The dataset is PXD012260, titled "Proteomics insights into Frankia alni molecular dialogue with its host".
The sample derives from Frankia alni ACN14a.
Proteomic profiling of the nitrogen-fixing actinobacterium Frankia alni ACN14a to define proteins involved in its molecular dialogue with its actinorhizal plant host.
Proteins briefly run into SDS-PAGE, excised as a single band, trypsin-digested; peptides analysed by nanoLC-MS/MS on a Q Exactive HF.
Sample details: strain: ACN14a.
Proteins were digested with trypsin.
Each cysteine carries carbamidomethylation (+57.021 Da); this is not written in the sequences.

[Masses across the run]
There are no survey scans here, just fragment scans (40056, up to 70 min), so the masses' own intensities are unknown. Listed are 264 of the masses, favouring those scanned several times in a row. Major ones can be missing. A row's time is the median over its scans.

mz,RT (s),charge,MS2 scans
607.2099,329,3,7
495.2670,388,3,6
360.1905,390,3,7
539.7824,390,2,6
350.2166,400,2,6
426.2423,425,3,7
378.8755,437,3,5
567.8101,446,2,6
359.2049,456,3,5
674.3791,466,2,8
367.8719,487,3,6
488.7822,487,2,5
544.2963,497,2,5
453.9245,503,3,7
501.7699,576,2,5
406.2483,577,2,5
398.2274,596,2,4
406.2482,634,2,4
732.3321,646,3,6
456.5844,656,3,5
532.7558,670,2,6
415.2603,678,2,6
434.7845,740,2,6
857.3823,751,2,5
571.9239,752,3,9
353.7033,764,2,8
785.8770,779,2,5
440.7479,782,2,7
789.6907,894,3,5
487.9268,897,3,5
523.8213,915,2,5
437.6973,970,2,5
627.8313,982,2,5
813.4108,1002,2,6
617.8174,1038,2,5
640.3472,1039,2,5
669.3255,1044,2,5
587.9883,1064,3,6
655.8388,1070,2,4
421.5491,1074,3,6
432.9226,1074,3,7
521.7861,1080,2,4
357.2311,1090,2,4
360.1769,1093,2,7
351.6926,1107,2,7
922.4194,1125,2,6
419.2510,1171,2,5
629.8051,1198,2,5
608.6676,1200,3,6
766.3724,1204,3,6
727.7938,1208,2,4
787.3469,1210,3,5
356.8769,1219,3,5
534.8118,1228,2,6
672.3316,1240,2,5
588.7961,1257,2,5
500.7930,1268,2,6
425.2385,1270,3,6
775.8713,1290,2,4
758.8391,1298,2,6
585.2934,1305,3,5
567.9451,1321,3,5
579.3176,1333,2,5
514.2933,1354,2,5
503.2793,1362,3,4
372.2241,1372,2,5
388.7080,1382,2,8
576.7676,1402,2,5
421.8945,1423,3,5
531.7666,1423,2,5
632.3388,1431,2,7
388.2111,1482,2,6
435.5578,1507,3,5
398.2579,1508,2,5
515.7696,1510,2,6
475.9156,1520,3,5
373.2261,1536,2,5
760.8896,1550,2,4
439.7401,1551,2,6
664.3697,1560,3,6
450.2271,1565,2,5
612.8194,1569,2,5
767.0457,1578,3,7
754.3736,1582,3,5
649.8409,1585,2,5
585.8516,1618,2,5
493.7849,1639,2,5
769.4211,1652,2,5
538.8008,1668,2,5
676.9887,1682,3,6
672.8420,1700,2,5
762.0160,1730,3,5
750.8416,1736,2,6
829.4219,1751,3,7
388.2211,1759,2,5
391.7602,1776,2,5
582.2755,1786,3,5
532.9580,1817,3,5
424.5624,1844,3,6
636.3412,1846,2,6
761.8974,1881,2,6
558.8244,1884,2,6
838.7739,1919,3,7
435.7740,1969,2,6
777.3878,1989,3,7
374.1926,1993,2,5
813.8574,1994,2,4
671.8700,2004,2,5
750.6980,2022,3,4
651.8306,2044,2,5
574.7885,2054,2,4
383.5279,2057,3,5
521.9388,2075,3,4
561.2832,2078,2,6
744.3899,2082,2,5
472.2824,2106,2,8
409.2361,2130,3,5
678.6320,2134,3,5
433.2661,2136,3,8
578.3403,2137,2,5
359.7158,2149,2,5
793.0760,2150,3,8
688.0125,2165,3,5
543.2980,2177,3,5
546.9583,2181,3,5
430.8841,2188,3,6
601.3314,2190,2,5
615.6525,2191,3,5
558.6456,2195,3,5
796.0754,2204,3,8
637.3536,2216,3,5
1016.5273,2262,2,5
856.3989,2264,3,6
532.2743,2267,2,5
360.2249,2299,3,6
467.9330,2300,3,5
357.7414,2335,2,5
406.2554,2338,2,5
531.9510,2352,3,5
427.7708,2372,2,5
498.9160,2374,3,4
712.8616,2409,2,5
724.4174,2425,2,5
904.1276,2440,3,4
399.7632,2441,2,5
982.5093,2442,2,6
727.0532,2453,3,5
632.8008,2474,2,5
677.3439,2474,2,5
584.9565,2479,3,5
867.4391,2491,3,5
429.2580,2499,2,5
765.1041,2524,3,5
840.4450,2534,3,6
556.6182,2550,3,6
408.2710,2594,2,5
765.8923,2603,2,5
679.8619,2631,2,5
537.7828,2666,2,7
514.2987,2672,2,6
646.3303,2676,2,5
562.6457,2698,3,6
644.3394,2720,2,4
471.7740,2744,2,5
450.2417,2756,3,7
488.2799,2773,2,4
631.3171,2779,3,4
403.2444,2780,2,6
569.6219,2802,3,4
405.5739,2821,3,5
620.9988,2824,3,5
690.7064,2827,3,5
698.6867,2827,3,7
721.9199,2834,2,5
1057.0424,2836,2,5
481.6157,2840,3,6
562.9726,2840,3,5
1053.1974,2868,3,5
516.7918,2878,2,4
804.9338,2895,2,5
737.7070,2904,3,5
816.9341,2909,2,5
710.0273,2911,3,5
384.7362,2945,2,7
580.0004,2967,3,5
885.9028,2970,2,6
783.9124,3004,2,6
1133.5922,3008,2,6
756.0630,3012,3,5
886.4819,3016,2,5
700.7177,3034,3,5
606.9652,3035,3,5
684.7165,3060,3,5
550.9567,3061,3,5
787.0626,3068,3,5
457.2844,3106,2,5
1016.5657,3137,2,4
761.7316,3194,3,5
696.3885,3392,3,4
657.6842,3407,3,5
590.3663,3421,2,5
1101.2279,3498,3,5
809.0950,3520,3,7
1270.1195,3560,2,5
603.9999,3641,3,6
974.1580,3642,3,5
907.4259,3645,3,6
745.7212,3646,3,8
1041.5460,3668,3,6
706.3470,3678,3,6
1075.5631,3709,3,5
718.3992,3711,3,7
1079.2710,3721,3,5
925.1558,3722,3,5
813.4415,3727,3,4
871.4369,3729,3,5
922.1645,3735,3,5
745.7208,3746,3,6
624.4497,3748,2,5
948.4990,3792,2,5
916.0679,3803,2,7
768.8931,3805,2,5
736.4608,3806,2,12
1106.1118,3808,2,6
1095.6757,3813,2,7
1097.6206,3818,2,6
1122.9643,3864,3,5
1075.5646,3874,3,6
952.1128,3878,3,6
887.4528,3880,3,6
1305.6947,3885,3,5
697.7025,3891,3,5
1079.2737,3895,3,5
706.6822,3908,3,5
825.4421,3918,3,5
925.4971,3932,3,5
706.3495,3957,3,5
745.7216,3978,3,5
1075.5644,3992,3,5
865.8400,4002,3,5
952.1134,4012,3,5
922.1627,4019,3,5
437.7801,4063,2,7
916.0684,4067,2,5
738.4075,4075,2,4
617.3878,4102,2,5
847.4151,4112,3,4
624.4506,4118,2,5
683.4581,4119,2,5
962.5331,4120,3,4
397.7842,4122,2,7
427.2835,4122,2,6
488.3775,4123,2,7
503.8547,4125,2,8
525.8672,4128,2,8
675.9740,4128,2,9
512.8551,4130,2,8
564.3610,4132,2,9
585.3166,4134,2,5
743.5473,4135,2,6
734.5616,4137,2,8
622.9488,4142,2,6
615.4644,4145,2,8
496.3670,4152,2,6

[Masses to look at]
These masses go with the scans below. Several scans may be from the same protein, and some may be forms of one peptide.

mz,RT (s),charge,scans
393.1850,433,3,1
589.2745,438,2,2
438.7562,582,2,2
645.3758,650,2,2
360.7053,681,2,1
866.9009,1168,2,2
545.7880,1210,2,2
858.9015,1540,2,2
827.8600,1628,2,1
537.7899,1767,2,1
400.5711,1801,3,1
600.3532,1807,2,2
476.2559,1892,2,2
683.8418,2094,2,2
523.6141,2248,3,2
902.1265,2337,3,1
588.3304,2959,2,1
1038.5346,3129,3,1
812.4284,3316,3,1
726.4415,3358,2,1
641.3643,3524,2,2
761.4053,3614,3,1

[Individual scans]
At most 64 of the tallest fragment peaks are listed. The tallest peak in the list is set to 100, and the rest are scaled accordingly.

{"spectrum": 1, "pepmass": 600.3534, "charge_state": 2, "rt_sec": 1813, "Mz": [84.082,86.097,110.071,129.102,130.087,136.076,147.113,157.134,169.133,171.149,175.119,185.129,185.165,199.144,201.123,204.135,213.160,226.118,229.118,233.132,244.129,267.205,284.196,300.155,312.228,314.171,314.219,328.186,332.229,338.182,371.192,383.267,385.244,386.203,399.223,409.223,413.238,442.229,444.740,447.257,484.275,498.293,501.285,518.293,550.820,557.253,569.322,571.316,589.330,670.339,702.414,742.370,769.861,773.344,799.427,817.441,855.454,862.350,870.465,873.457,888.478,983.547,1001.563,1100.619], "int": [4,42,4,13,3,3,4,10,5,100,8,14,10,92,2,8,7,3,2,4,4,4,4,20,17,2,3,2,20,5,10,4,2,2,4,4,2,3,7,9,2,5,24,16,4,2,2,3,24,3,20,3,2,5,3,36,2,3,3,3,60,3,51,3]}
Peaks accounted for: 171.149 a2, 199.144 b2, 888.478 y9, 1001.563 y10, 86.097 immonium L/I, 817.441 y8, 501.285 y10++, 589.330 y6, 300.155 int IAD, 332.229 y3, 702.414 y7, 312.228 b3, 518.293 y5, 185.129 int IA, 129.102 y1-H2O, 157.134 int IA-CO, 185.165 int VI-CO, 371.192 int ADLA, 447.257 y4, 204.135 y2, 444.740 y9++, 213.160 int VI, 498.293 b5, 244.129 int DK, 550.820 y11++, 84.082 immonium K-NH3, 399.223 int VIAD, 147.113 y1, 409.223 y8++, 284.196 int VIA, 383.267 b4, 130.087 y1-NH3, 799.427 y8-H2O, 983.547 y10-H2O, 314.219 y3-H2O, 870.465 y9-H2O, 571.316 y6-H2O, 201.123 int DL-CO, 229.118 int DL, 386.203 int AADK, 413.238 int IADL
Top hit: VVIADLAADKGK 99%

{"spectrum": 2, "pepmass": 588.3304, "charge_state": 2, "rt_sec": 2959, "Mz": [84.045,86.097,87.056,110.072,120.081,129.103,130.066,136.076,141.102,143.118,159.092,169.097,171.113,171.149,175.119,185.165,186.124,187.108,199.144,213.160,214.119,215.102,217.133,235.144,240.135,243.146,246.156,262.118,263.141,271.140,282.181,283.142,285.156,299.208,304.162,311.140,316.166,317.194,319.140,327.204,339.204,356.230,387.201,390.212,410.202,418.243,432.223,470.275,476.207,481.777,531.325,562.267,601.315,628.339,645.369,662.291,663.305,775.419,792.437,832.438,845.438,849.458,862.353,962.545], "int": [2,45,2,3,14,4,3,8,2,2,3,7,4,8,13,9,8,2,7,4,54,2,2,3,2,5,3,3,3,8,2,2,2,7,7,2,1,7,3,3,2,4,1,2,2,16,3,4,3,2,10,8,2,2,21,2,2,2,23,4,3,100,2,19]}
Peaks accounted for: 849.458 y8, 214.119 b3, 86.097 immonium L/I, 792.437 y7, 645.369 y6, 962.545 y9, 418.243 y4, 120.081 immonium F, 175.119 y1, 531.325 y5, 185.165 int VI-CO, 186.124 a3, 299.208 a4, 317.194 y3, 171.113 int IG, 832.438 y8-NH3, 213.160 int VI, 432.223 int IGFN, 327.204 b4, 262.118 int FN, 319.140 int GFN, 246.156 y2, 628.339 y6-NH3, 143.118 int IG-CO, 481.777 y9++, 87.056 a2
Top hit: GGVIGFNLTAAR 99%

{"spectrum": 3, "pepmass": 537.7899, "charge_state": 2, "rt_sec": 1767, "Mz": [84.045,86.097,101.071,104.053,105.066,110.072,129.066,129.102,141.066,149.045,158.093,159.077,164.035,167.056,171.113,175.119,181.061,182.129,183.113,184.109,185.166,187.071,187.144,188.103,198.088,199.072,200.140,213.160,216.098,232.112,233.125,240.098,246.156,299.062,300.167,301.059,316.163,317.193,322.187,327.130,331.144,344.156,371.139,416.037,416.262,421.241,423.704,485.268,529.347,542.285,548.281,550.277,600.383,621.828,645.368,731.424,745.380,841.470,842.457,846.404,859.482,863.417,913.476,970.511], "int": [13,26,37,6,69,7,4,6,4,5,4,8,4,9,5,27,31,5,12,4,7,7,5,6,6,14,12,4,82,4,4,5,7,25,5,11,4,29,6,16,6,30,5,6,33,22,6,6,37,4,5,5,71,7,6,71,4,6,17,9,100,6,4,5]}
Peaks accounted for: 859.482 y8, 216.098 b2, 731.424 y7, 600.383 y6, 529.347 y5, 101.071 immonium Q, 416.262 y4, 344.156 b3, 317.193 y3, 175.119 y1, 86.097 immonium L/I, 842.457 y8-NH3, 327.130 b3-NH3, 199.072 b2-NH3, 84.045 immonium Q-NH3, 185.166 int LV-CO, 246.156 y2, 104.053 immonium M, 188.103 a2, 198.088 b2-H2O, 331.144 int QMA, 970.511 y9-NH3, 171.113 int VA, 300.167 y3-NH3, 158.093 y1-NH3, 316.163 a3, 213.160 int LV
Top hit: SQQMALVAAR 99%

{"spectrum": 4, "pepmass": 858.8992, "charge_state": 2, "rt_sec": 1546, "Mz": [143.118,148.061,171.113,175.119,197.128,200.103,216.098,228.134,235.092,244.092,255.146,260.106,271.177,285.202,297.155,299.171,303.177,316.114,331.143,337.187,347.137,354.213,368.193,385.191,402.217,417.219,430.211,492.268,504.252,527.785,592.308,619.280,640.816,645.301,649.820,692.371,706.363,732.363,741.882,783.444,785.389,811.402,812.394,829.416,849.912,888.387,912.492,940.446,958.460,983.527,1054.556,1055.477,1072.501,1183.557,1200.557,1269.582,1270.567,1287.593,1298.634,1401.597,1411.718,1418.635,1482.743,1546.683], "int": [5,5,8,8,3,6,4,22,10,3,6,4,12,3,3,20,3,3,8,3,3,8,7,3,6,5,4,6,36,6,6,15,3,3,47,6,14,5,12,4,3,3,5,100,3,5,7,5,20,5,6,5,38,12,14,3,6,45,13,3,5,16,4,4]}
Peaks accounted for: 829.416 y7, 1287.593 y11, 1072.501 y9, 504.252 y4, 228.134 b3, 958.460 y8, 299.171 b4, 1418.635 y12, 619.280 y5, 1200.557 y10, 271.177 a4, 331.143 int AGAM, 175.119 y1, 171.113 b2, 200.103 int AGA, 1270.567 y11-NH3, 402.217 a5, 812.394 y7-NH3, 143.118 a2, 1055.477 y9-NH3, 417.219 y3, 940.446 y8-H2O, 888.387 b9, 732.363 y6, 216.098 int SQ, 430.211 b5, 1546.683 y14, 260.106 int GAM, 347.137 int MSQ, 303.177 y2, 811.402 y7-H2O, 1401.597 y12-NH3, 645.301 b7, 1269.582 y11-H2O, 244.092 int NE
Top hit: VAGAMSQNEPLDSNQR 99%

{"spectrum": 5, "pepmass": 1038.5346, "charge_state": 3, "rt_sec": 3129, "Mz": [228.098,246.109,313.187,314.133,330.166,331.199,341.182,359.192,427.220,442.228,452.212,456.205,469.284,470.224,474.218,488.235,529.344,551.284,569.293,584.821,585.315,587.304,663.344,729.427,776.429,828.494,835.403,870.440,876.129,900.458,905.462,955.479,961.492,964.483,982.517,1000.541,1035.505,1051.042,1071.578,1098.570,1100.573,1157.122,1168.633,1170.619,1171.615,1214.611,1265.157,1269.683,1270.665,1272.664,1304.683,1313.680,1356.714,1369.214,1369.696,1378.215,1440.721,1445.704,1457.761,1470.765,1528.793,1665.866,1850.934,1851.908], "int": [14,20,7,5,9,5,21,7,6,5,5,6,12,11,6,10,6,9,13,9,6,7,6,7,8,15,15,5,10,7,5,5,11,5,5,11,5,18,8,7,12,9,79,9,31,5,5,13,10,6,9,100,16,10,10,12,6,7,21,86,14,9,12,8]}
Peaks accounted for: 1313.680 y26++, 1168.633 y12, 1457.761 y15, 341.182 b4-H2O, 246.109 b3, 1051.042 y21++, 1356.714 y14, 828.494 y8, 228.098 b3-H2O, 1528.793 y16, 1269.683 y13, 1378.215 y27++, 1850.934 y19, 1100.573 y22++, 1000.541 y10, 470.224 b5-H2O, 1369.696 y27-NH3++, 1369.214 y27-H2O++, 488.235 b5, 1304.683 y26-H2O++, 584.821 y12++, 1157.122 y23++, 1665.866 y17, 330.166 int SLE, 1071.578 y11, 359.192 b4, 729.427 y7, 529.344 y5, 663.344 int PTDIVH, 1440.721 y15-NH3, 427.220 int SLEP, 964.483 b19-H2O++, 1265.157 y25++, 331.199 a4, 870.440 b17-H2O++, 314.133 int PTD, 982.517 y20++
Top hit: SASLEPTDIVHINAHATSTPAGDVAEAVALR 99%

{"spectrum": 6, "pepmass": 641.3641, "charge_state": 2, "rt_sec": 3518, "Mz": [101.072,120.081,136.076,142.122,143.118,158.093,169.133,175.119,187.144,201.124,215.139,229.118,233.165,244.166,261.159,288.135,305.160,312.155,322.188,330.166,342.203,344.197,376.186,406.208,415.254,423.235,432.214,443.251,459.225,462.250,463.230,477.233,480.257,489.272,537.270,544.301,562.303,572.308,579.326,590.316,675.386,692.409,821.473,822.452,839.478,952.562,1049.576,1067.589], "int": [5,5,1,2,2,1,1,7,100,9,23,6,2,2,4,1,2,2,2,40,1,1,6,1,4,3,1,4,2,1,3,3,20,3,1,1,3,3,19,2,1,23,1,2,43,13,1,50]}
Peaks accounted for: 187.144 a2, 1067.589 y9, 839.478 y7, 330.166 b3, 215.139 b2, 692.409 y6, 480.257 y4, 579.326 y5, 952.562 y8, 201.124 int ID-CO, 175.119 y1, 376.186 int DIF, 229.118 int ID, 120.081 immonium F, 261.159 int IF, 415.254 a4, 443.251 b4, 423.235 y3, 489.272 int IDIF, 562.303 y5-NH3, 572.308 b5-H2O, 463.230 y4-NH3, 312.155 b3-H2O, 233.165 int IF-CO, 322.188 y2, 305.160 y2-NH3, 822.452 y7-NH3, 590.316 b5, 1049.576 y9-H2O, 406.208 y3-NH3, 158.093 y1-NH3, 342.203 int IDI, 821.473 y7-H2O, 675.386 y6-NH3, 462.250 y4-H2O
Top hit: TIDIFLVGTFR 99%

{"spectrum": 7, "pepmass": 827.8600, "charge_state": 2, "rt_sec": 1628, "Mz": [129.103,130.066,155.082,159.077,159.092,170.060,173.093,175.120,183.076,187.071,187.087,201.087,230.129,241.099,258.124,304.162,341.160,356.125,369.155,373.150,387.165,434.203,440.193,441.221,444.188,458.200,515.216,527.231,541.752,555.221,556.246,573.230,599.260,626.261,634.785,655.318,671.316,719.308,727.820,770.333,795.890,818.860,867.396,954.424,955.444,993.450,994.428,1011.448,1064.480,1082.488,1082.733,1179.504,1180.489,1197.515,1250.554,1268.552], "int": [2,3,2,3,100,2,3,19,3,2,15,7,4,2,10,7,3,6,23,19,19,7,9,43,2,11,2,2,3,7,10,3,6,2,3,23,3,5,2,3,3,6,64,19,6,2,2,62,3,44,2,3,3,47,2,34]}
Peaks accounted for: 159.092 immonium W, 867.396 y7, 1011.448 y9, 1197.515 y11, 1082.488 y10, 441.221 y3, 1268.552 y12, 655.318 y5, 369.155 b3-H2O, 373.150 int WAD, 175.120 y1, 387.165 b3, 954.424 y8, 458.200 b4, 556.246 y4, 258.124 int AW, 440.193 b4-H2O, 434.203 y7++, 304.162 y2, 555.221 b5-H2O, 201.087 b2, 599.260 y11++, 818.860 prec-H2O++, 719.308 y13-NH3++, 230.129 int AW-CO, 1064.480 y10-H2O, 159.077 int AD-CO, 1180.489 y11-NH3, 634.785 y12++, 573.230 b5, 183.076 b2-H2O, 541.752 y10++, 1179.504 y11-H2O, 173.093 a2, 444.188 int AWAD, 993.450 y9-H2O, 1250.554 y12-H2O, 727.820 y13++, 994.428 y9-NH3, 187.071 int AD, 626.261 b6-H2O
Top hit: EAWADAGSPDVDHER 99%

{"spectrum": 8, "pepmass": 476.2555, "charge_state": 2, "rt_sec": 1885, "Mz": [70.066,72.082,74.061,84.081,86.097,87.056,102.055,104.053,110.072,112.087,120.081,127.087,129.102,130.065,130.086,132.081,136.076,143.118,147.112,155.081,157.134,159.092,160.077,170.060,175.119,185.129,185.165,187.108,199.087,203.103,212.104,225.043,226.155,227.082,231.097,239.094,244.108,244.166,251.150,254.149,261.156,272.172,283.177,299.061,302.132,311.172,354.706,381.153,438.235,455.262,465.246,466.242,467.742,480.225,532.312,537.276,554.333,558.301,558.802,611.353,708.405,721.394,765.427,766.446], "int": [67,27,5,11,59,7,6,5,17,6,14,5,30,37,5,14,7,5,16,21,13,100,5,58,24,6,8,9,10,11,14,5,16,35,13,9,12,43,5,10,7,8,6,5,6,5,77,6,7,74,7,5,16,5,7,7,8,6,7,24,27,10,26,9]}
Peaks accounted for: 159.092 immonium W, 354.706 y7++, 455.262 y4, 70.066 immonium P, 244.166 y2, 129.102 y1-H2O, 72.082 immonium V, 708.405 y7, 765.427 y8, 611.353 y6, 155.081 int GP, 467.742 prec-NH3++, 226.155 y2-H2O, 147.112 y1, 212.104 int PN, 244.108 b2, 84.081 immonium K-NH3, 254.149 int PGV, 554.333 y5, 438.235 y4-NH3, 465.246 int PGVPN, 87.056 immonium N, 127.087 int GP-CO, 130.086 y1-NH3, 311.172 int VPN
Top hit: WGPGVPNPK 99%

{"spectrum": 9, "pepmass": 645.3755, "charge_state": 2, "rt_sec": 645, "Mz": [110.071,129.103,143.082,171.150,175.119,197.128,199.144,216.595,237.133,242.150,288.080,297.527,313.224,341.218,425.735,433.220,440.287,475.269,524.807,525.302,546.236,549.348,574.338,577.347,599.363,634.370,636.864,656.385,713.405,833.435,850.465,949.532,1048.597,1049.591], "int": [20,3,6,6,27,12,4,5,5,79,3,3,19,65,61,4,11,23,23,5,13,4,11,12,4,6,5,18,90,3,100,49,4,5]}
Peaks accounted for: 850.465 y9, 713.405 y8, 242.150 b3, 341.218 b4, 425.735 y9++, 949.532 y10, 175.119 y1, 475.269 y10++, 524.807 y11++, 110.071 immonium H, 313.224 a4, 656.385 y7, 577.347 b6, 574.338 y12++, 440.287 b5, 171.150 int VV-CO, 634.370 b7, 143.082 b2, 636.864 prec-NH3++, 237.133 int VH, 1049.591 y11 iso1, 599.363 y6, 1048.597 y11, 549.348 a6, 199.144 int VV, 833.435 y9-NH3
Top hit: AAVVVHGGPAAGKR 99%

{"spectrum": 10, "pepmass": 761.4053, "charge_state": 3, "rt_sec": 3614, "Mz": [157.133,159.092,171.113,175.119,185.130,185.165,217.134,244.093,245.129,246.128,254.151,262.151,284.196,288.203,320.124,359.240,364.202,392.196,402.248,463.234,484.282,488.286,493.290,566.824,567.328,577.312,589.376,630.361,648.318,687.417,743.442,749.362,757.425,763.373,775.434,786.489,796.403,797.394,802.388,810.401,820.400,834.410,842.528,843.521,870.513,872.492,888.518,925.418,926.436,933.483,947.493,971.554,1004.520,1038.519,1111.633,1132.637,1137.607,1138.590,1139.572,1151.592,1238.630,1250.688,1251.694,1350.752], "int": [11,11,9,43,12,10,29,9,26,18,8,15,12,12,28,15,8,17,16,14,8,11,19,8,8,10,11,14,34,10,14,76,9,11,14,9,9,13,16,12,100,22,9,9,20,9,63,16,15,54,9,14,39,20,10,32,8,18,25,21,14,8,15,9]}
Peaks accounted for: 175.119 y1, 246.128 a2, 402.248 y4, 971.554 y9, 630.361 y6, 743.442 y7, 288.203 y2, 947.493 y19-NH3++
Top hit: CLPGVVDAVGDQVEVLLDGGIR at M+1 80%

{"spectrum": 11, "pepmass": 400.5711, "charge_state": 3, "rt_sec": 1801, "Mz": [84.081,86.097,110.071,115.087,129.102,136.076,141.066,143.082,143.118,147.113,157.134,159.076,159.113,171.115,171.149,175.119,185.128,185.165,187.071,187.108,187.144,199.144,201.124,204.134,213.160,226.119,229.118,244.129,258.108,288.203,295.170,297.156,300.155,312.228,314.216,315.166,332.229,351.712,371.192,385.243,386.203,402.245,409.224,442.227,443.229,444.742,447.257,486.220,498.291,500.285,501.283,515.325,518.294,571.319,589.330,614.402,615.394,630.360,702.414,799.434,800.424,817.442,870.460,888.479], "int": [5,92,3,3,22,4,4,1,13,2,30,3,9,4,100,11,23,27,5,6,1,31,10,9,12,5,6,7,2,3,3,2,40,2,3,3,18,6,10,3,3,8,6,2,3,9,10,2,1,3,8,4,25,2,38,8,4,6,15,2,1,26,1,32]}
The same neutral mass as scan 1, in a different charge state and at about the same time. Recurring here: scan 1's y5, y6, y7, y8, y8++, y9, y9++ and y10++.
Peaks accounted for: 171.149 a2, 86.097 immonium L/I, 300.155 int IAD, 589.330 y6, 888.479 y9, 199.144 b2, 157.134 int IA-CO, 185.165 int VI-CO, 817.442 y8, 518.294 y5, 185.128 int IA, 129.102 y1-H2O, 332.229 y3, 702.414 y7, 213.160 int VI, 201.124 int DL-CO, 447.257 y4, 371.192 int ADLA, 444.742 y9++, 204.134 y2, 501.283 y10++, 244.129 int DK, 187.108 y2-NH3, 409.224 y8++, 229.118 int DL, 351.712 y7++, 84.081 immonium K-NH3, 187.071 int AD, 115.087 int AA-CO, 500.285 y5-H2O, 159.076 int AD-CO, 295.170 y6++, 386.203 int AADK, 314.216 y3-H2O, 315.166 int ADK, 147.113 y1, 312.228 b3, 571.319 y6-H2O, 799.434 y8-H2O, 258.108 int AAD, 143.082 int AA, 498.291 b5, 870.460 y9-H2O
Top hit: VVIADLAADKGK 99%

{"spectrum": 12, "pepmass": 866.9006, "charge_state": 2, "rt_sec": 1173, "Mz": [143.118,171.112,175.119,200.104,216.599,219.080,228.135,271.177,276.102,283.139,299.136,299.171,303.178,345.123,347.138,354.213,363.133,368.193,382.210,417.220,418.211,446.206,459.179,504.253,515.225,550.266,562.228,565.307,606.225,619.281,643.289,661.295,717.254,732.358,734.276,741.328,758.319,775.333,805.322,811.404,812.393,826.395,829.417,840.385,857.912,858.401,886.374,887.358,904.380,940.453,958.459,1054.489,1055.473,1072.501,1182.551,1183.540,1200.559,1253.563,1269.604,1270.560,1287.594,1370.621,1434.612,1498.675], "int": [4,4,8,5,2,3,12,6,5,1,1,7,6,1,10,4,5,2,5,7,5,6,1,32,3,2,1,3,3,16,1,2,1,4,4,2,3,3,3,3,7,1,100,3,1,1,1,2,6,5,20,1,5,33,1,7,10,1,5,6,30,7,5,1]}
Relative to scan 4, this peptide measures about 16.00 Da heavier. The peaks in common include that scan's y4, y5, y6, y7, y8, y9, y10 and y11. Shifted by that mass: that scan's b5 to 446.206, b7 to 661.295, b9 to 904.380, y12 to 1434.612.
Peaks accounted for: 829.417 y7, 1072.501 y9, 504.253 y4, 1287.594 y11, 958.459 y8, 619.281 y5, 228.135 b3, 347.138 int AGAM[+15.9949], 1200.559 y10, 175.119 y1, 299.171 b4, 417.220 y3, 1183.540 y10-NH3, 812.393 y7-NH3, 1370.621 y12-CH4SO, 303.178 y2, 904.380 b9, 271.177 a4, 1270.560 y11-NH3, 446.206 b5, 276.102 int GAM[+15.9949], 940.453 y8-H2O, 1434.612 y12, 363.133 int M[+15.9949]SQ, 1055.473 y9-NH3, 382.210 b5-CH4SO, 200.104 int AGA, 418.211 a5, 732.358 y6, 143.118 a2, 171.112 b2, 219.080 int AM[+15.9949], 811.404 y7-H2O, 515.225 b6-H2O, 840.385 b9-CH4SO, 775.333 b8, 758.319 b8-NH3, 661.295 b7, 887.358 b9-NH3, 1182.551 y10-H2O, 643.289 b7-H2O, 345.123 int M[+15.9949]SQ-H2O, 886.374 b9-H2O, 1054.489 y9-H2O
Top hit: VAGAM[+15.9949]SQNEPLDSNQR 99%

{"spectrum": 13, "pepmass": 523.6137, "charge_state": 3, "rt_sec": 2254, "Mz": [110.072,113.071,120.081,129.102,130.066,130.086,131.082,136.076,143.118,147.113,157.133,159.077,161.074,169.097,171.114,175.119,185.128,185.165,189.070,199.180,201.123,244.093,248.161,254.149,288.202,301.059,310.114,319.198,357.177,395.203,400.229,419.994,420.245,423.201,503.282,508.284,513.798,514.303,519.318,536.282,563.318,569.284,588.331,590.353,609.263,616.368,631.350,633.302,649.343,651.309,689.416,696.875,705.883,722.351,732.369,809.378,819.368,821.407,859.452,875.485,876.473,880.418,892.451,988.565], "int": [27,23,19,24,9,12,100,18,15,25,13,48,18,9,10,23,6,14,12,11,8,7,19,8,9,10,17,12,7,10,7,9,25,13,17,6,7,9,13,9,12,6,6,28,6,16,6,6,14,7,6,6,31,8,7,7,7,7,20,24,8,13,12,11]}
Peaks accounted for: 131.082 a2, 159.077 b2, 705.883 y14++, 590.353 y6, 110.072 immonium H, 147.113 y1, 420.245 y4, 129.102 y1-H2O, 875.485 y9, 248.161 y2, 310.114 int GDH, 143.118 int LG-CO, 649.343 y13++, 519.318 y5, 880.418 b9, 423.201 int LGDH, 157.133 int AL-CO, 130.086 y1-NH3, 563.318 y11++, 319.198 y3, 988.565 y10, 171.114 int LG, 254.149 b3-H2O, 201.123 int VT, 809.378 b8, 357.177 int ALGD, 185.128 int AL, 696.875 y14-H2O++, 689.416 y7
Top hit: SALGDHIDAVAVTATK 99%

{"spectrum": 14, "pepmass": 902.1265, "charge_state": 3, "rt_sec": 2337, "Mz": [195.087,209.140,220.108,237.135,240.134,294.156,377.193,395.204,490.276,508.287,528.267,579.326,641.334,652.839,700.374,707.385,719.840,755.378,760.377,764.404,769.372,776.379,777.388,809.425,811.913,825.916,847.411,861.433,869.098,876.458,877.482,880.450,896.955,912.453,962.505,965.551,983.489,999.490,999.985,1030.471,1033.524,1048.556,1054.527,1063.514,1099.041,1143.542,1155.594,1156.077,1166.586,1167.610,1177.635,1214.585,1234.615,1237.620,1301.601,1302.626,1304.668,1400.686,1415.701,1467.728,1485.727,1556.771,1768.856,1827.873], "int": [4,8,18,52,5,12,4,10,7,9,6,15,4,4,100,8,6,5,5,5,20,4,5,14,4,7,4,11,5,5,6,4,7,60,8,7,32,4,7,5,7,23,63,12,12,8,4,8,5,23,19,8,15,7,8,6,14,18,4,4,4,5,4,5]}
Peaks accounted for: 700.374 y8, 1054.527 y12, 912.453 y10, 237.135 b2, 983.489 y11, 1167.610 y13, 769.372 b16++, 1400.686 b15, 579.326 b6, 1234.615 y27++, 1304.668 y14, 1063.514 y23++, 294.156 b3, 1099.041 y24++, 861.433 b18++, 395.204 b4, 508.287 b5, 209.140 a2, 707.385 b8, 1237.620 b14, 896.955 b19++, 825.916 b17++, 999.985 y21++ iso1, 490.276 b5-H2O, 877.482 b10, 760.377 b16-H2O++, 869.098 y28+++, 1166.586 b13, 764.404 b9, 240.134 int AAP, 1827.873 y19, 999.490 y21++, 195.087 int HG, 652.839 y14++, 377.193 b4-H2O, 1467.728 y15
Top hit: VHGTLAGAGISSDAYHIAAPDPTGAGAAR 90%

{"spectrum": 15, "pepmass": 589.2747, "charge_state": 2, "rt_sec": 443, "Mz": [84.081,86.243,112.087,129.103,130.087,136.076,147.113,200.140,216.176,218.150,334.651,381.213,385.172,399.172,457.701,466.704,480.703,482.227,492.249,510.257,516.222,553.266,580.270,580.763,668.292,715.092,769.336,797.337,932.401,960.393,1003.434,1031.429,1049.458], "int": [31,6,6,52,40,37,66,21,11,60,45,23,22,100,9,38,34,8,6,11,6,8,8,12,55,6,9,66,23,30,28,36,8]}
Peaks accounted for: 399.172 b7++, 797.337 b7, 147.113 y1, 218.150 y2, 668.292 b6, 129.103 y1-H2O, 334.651 b6++, 130.087 y1-NH3, 136.076 immonium Y, 1031.429 b9, 480.703 b8++, 84.081 immonium K-NH3, 960.393 b8, 1003.434 y9-H2O, 381.213 y3, 932.401 a8, 200.140 y2-H2O, 580.763 prec-NH3++, 510.257 y4, 769.336 a7, 553.266 b5, 580.270 prec-H2O++, 482.227 b4, 516.222 b9++, 492.249 y4-H2O, 112.087 immonium R-NH3
Top hit: RMGHADEYAK 99%

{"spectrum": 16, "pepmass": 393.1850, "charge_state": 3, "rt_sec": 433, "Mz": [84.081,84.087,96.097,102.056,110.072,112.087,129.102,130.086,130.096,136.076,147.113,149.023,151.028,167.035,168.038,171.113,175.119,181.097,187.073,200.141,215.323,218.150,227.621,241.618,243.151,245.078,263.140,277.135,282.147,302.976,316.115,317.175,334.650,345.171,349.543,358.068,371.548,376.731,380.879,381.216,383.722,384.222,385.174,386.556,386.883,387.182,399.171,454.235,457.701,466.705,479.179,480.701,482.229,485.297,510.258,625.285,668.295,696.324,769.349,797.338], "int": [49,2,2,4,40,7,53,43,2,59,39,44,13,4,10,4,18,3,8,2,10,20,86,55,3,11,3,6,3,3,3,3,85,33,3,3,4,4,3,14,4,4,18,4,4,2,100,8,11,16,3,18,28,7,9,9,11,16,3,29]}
The same neutral mass as scan 15, at another charge and at about the same time. Recurring here: scan 15's b6++, b7, b7++, b8++, y1, y2, y3 and y4.
Peaks accounted for: 399.171 b7++, 334.650 b6++, 136.076 immonium Y, 241.618 b4++, 129.102 y1-H2O, 84.081 immonium K-NH3, 130.086 y1-NH3, 110.072 immonium H, 147.113 y1, 345.171 b3, 797.338 b7, 482.229 b4, 218.150 y2, 480.701 b8++, 696.324 y6, 381.216 y3, 245.078 int DE, 668.295 b6, 510.258 y4, 625.285 y5, 454.235 a4, 187.073 int AD, 112.087 immonium R-NH3, 277.135 b5++, 102.056 immonium E, 317.175 a3, 316.115 int ADE, 479.179 int ADEY, 200.141 y2-H2O, 387.182 prec-H2O+++
Top hit: RMGHADEYAK 99%

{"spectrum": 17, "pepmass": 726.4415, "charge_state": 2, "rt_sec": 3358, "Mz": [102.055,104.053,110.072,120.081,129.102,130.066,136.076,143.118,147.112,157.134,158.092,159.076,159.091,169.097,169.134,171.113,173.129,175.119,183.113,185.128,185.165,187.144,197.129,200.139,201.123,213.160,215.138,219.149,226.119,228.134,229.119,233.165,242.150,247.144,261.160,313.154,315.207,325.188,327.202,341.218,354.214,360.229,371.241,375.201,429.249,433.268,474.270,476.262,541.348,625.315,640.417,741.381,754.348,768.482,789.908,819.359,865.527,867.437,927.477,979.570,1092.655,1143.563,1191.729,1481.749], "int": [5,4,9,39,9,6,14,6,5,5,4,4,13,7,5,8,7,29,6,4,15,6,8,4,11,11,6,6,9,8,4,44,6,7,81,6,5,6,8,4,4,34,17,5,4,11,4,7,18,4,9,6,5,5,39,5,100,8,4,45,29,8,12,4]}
Peaks accounted for: 865.527 y8, 261.160 b2, 979.570 y9, 233.165 a2, 120.081 immonium F, 360.229 b3, 1092.655 y10, 175.119 y1, 541.348 y5, 371.241 y3, 185.165 int VL-CO, 1191.729 y11, 433.268 y8++, 213.160 int VL, 226.119 int PQ, 640.417 y6, 228.134 int LN, 171.113 int GL, 197.129 int PV, 327.202 int VLN, 247.144 int FV, 325.188 int LNP, 219.149 int FV-CO, 143.118 int GL-CO, 169.134 int PV-CO, 474.270 int FVLN, 354.214 y3-NH3, 158.092 y1-NH3, 200.139 int LN-CO
Top hit: LFVLNPQVGLPVR 99%

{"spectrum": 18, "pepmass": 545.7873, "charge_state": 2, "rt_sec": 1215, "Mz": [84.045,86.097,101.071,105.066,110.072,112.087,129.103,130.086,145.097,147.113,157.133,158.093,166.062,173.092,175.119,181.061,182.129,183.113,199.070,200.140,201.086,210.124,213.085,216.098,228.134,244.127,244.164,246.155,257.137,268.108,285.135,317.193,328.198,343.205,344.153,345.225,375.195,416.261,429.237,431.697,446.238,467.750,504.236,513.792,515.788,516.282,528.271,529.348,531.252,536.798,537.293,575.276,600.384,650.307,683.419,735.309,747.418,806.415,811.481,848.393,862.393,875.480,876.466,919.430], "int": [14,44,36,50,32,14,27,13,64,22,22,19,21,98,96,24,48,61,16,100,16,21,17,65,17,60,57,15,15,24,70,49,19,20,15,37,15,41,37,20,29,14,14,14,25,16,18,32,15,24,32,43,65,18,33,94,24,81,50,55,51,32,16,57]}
Compared with scan 3, the neutral mass is about 15.99 Da heavier. Shared peaks include that scan's b2, b3, y1, y2, y3, y4, y5 and y6. Shifted by that mass: that scan's y7 to 747.418, y8 to 875.480.
Peaks accounted for: 175.119 y1, 216.098 b2, 600.384 y6, 811.481 y8-CH4SO, 317.193 y3, 86.097 immonium L/I, 416.261 y4, 101.071 immonium Q, 683.419 y7-CH4SO, 529.348 y5, 875.480 y8, 747.418 y7, 158.093 y1-NH3, 199.070 b2-NH3, 246.155 y2, 344.153 b3, 84.045 immonium Q-NH3, 112.087 immonium R-NH3, 513.792 prec-CH4SO++
Top hit: SQQM[+15.9949]ALVAAR 99%

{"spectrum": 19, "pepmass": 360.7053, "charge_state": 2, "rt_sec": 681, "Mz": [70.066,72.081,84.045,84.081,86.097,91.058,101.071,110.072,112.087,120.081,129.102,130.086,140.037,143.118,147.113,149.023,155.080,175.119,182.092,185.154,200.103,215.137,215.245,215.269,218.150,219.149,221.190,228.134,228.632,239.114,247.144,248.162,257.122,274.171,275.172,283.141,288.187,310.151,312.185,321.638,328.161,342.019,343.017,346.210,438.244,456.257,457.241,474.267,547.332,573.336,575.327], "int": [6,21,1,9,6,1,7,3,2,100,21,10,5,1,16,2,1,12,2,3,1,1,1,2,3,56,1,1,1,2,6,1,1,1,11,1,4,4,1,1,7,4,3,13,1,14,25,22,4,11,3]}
Peaks accounted for: 120.081 immonium F, 219.149 a2, 457.241 y5-NH3, 474.267 y5, 129.102 y1-H2O, 72.081 immonium V, 147.113 y1, 346.210 y4, 573.336 y6, 275.172 y3, 130.086 y1-NH3, 84.081 immonium K-NH3, 328.161 int QAGA, 101.071 immonium Q, 247.144 b2, 218.150 y2, 200.103 int QA, 84.045 immonium Q-NH3, 228.134 int VQ, 257.122 int QAG
Top hit: FVQAGAK 99%

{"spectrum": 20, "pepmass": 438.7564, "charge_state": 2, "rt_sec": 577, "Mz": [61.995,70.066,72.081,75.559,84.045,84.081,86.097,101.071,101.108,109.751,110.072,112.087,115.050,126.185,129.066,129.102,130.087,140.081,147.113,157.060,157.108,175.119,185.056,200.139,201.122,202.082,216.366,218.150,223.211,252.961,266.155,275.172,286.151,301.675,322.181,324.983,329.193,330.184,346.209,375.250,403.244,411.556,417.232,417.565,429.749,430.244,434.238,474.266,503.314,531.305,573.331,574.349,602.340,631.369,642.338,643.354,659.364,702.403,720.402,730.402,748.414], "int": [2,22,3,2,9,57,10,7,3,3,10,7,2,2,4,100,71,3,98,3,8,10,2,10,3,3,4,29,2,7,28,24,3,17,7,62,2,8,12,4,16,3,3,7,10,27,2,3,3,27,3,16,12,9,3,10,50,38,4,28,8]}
Compared with scan 19, the neutral mass is about 156.10 Da heavier. Recurring here: that scan's y1, y2, y3, y4, y5 and y6. Moved by the same mass: scan 19's b2 to 403.244 (b3 here).
Peaks accounted for: 129.102 y1-H2O, 147.113 y1, 130.087 y1-NH3, 84.081 immonium K-NH3, 659.364 b6, 702.403 a7, 218.150 y2, 730.402 b7, 266.155 b4++, 430.244 prec-NH3++, 531.305 b4, 275.172 y3, 301.675 b5++, 403.244 b3, 574.349 a5, 346.209 y4, 602.340 b5, 200.139 y2-H2O, 429.749 prec-H2O++, 631.369 a6, 84.045 immonium Q-NH3, 330.184 b6++, 101.071 immonium Q, 112.087 immonium R-NH3, 720.402 y7, 129.066 int AG, 375.250 a3, 642.338 b6-NH3, 72.081 immonium V, 101.108 immonium K, 474.266 y5, 573.331 y6, 201.122 y2-NH3
Top hit: RFVQAGAK 99%

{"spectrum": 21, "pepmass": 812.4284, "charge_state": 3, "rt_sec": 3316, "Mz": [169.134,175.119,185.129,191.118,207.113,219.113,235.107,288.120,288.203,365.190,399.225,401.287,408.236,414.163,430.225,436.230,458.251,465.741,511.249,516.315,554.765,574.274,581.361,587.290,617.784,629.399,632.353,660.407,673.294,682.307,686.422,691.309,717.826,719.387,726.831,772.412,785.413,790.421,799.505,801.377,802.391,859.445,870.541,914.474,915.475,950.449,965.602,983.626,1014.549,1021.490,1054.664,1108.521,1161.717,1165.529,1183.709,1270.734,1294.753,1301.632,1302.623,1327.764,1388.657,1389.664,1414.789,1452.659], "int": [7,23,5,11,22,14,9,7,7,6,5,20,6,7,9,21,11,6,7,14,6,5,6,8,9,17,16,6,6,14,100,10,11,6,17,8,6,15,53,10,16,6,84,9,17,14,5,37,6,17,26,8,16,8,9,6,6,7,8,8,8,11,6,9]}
Peaks accounted for: 686.422 y6, 870.541 y8, 799.505 y7, 983.626 y9, 1054.664 y10, 175.119 y1, 436.230 b5, 401.287 y3, 726.831 b16++, 629.399 y5, 1021.490 b11, 632.353 b7, 790.421 b9, 682.307 b15-H2O++, 516.315 y4, 950.449 b10, 717.826 b16-H2O++, 691.309 b15++, 1452.659 b16, 1183.709 y11, 617.784 b14-H2O++, 1108.521 b12, 1327.764 y13, 772.412 b9-H2O, 511.249 b11++, 288.120 int SEA, 288.203 y2, 719.387 b8, 1414.789 y14, 365.190 b4, 554.765 b12++, 408.236 a5, 1270.734 y12, 185.129 int AI, 399.225 int LGLD, 574.274 b13-H2O++
Top hit: AGVHAPVSACASGSEAIALGLDIIR 99%

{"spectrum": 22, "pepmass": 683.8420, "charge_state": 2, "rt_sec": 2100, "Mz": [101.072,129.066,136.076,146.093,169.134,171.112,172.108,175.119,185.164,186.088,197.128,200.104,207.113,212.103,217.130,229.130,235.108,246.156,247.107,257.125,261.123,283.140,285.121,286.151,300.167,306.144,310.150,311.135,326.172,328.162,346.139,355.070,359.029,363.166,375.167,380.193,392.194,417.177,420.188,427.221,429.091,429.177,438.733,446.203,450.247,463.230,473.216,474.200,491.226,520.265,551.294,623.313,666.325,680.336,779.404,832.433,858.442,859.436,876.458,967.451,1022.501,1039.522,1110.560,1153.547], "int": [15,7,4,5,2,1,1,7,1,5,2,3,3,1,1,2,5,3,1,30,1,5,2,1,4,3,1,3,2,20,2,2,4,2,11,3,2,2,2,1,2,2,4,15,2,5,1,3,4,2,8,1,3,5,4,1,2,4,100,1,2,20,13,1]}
Peaks accounted for: 876.458 y7, 257.125 b3, 1039.522 y8, 328.162 b4, 101.072 a2, 1110.560 y9, 551.294 y4, 129.066 b2, 175.119 y1, 235.108 int AY, 186.088 int GQ, 463.230 a5, 680.336 y5, 136.076 immonium Y, 438.733 y7++, 300.167 a4, 779.404 y6, 491.226 b5, 859.436 y7-NH3, 200.104 int QA, 207.113 int AY-CO, 474.200 b5-NH3, 311.135 b4-NH3, 229.130 a3, 363.166 int QAY, 420.188 int GQAY, 858.442 y7-H2O, 520.265 y8++, 450.247 y3, 169.134 int PV-CO, 326.172 int PVE, 197.128 int PV, 1022.501 y8-NH3, 310.150 b4-H2O, 261.123 int YP, 286.151 y2-NH3, 427.221 int PVET, 473.216 b5-H2O, 172.108 int QA-CO
Top hit: AGQAYPVETFQR 99%

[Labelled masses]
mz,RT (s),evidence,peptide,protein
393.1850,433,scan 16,RMGHADEYAK,3-hydroxyacyl-CoA dehydrogenase (Q0RIQ1)
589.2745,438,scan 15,RMGHADEYAK,3-hydroxyacyl-CoA dehydrogenase (Q0RIQ1)
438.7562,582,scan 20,RFVQAGAK,3-hydroxyacyl-CoA dehydrogenase (Q0RIQ1)
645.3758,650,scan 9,AAVVVHGGPAAGKR,3-hydroxyacyl-CoA dehydrogenase (Q0RIQ1)
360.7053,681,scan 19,FVQAGAK,3-hydroxyacyl-CoA dehydrogenase (Q0RIQ1)
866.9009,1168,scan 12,VAGAM[+15.9949]SQNEPLDSNQR,3-hydroxyacyl-CoA dehydrogenase (Q0RIQ1)
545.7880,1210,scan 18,SQQM[+15.9949]ALVAAR,fab
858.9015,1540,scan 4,VAGAMSQNEPLDSNQR,3-hydroxyacyl-CoA dehydrogenase (Q0RIQ1)
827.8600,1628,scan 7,EAWADAGSPDVDHER,fab
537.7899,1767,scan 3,SQQMALVAAR,fab
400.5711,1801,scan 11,VVIADLAADKGK,3-hydroxyacyl-CoA dehydrogenase (Q0RIQ1)
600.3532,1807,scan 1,VVIADLAADKGK,3-hydroxyacyl-CoA dehydrogenase (Q0RIQ1)
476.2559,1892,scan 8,WGPGVPNPK,3-hydroxyacyl-CoA dehydrogenase (Q0RIQ1)
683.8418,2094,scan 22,AGQAYPVETFQR,3-hydroxyacyl-CoA dehydrogenase (Q0RIQ1)
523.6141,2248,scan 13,SALGDHIDAVAVTATK,fab
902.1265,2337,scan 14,VHGTLAGAGISSDAYHIAAPDPTGAGAAR,fab
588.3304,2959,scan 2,GGVIGFNLTAAR,3-hydroxyacyl-CoA dehydrogenase (Q0RIQ1)
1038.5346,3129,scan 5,SASLEPTDIVHINAHATSTPAGDVAEAVALR,fab
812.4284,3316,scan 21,AGVHAPVSACASGSEAIALGLDIIR,fab
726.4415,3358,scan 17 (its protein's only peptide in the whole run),LFVLNPQVGLPVR,Acetyl-CoA hydrolase (Q0RK43) (rests on one peptide)
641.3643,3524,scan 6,TIDIFLVGTFR,3-hydroxyacyl-CoA dehydrogenase (Q0RIQ1)
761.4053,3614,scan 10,CLPGVVDAVGDQVEVLLDGGIR at M+1 (uncertain),"FMN-dependent alpha-hydroxy acid dehydrogenase (Q0RJT8), if the peptide is right"

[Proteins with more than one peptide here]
- Scans 1, 2, 4, 6, 8, 9, 11, 12, 15, 16, 19, 20 and 22: 10 peptides of 3-hydroxyacyl-CoA dehydrogenase (FRAAL3974, Q0RIQ1). These scans cover residues 3-22, 60-73, 78-100, 105-120, 146-157 and 190-208 of its 234 residues.
- Scans 3, 5, 7, 13, 14, 18 and 21: 6 peptides of Beta-ketoacyl-ACP synthase II (fab, Q0RE11). These scans cover residues 73-97, 152-176, 251-279 and 287-333 of its 408 residues.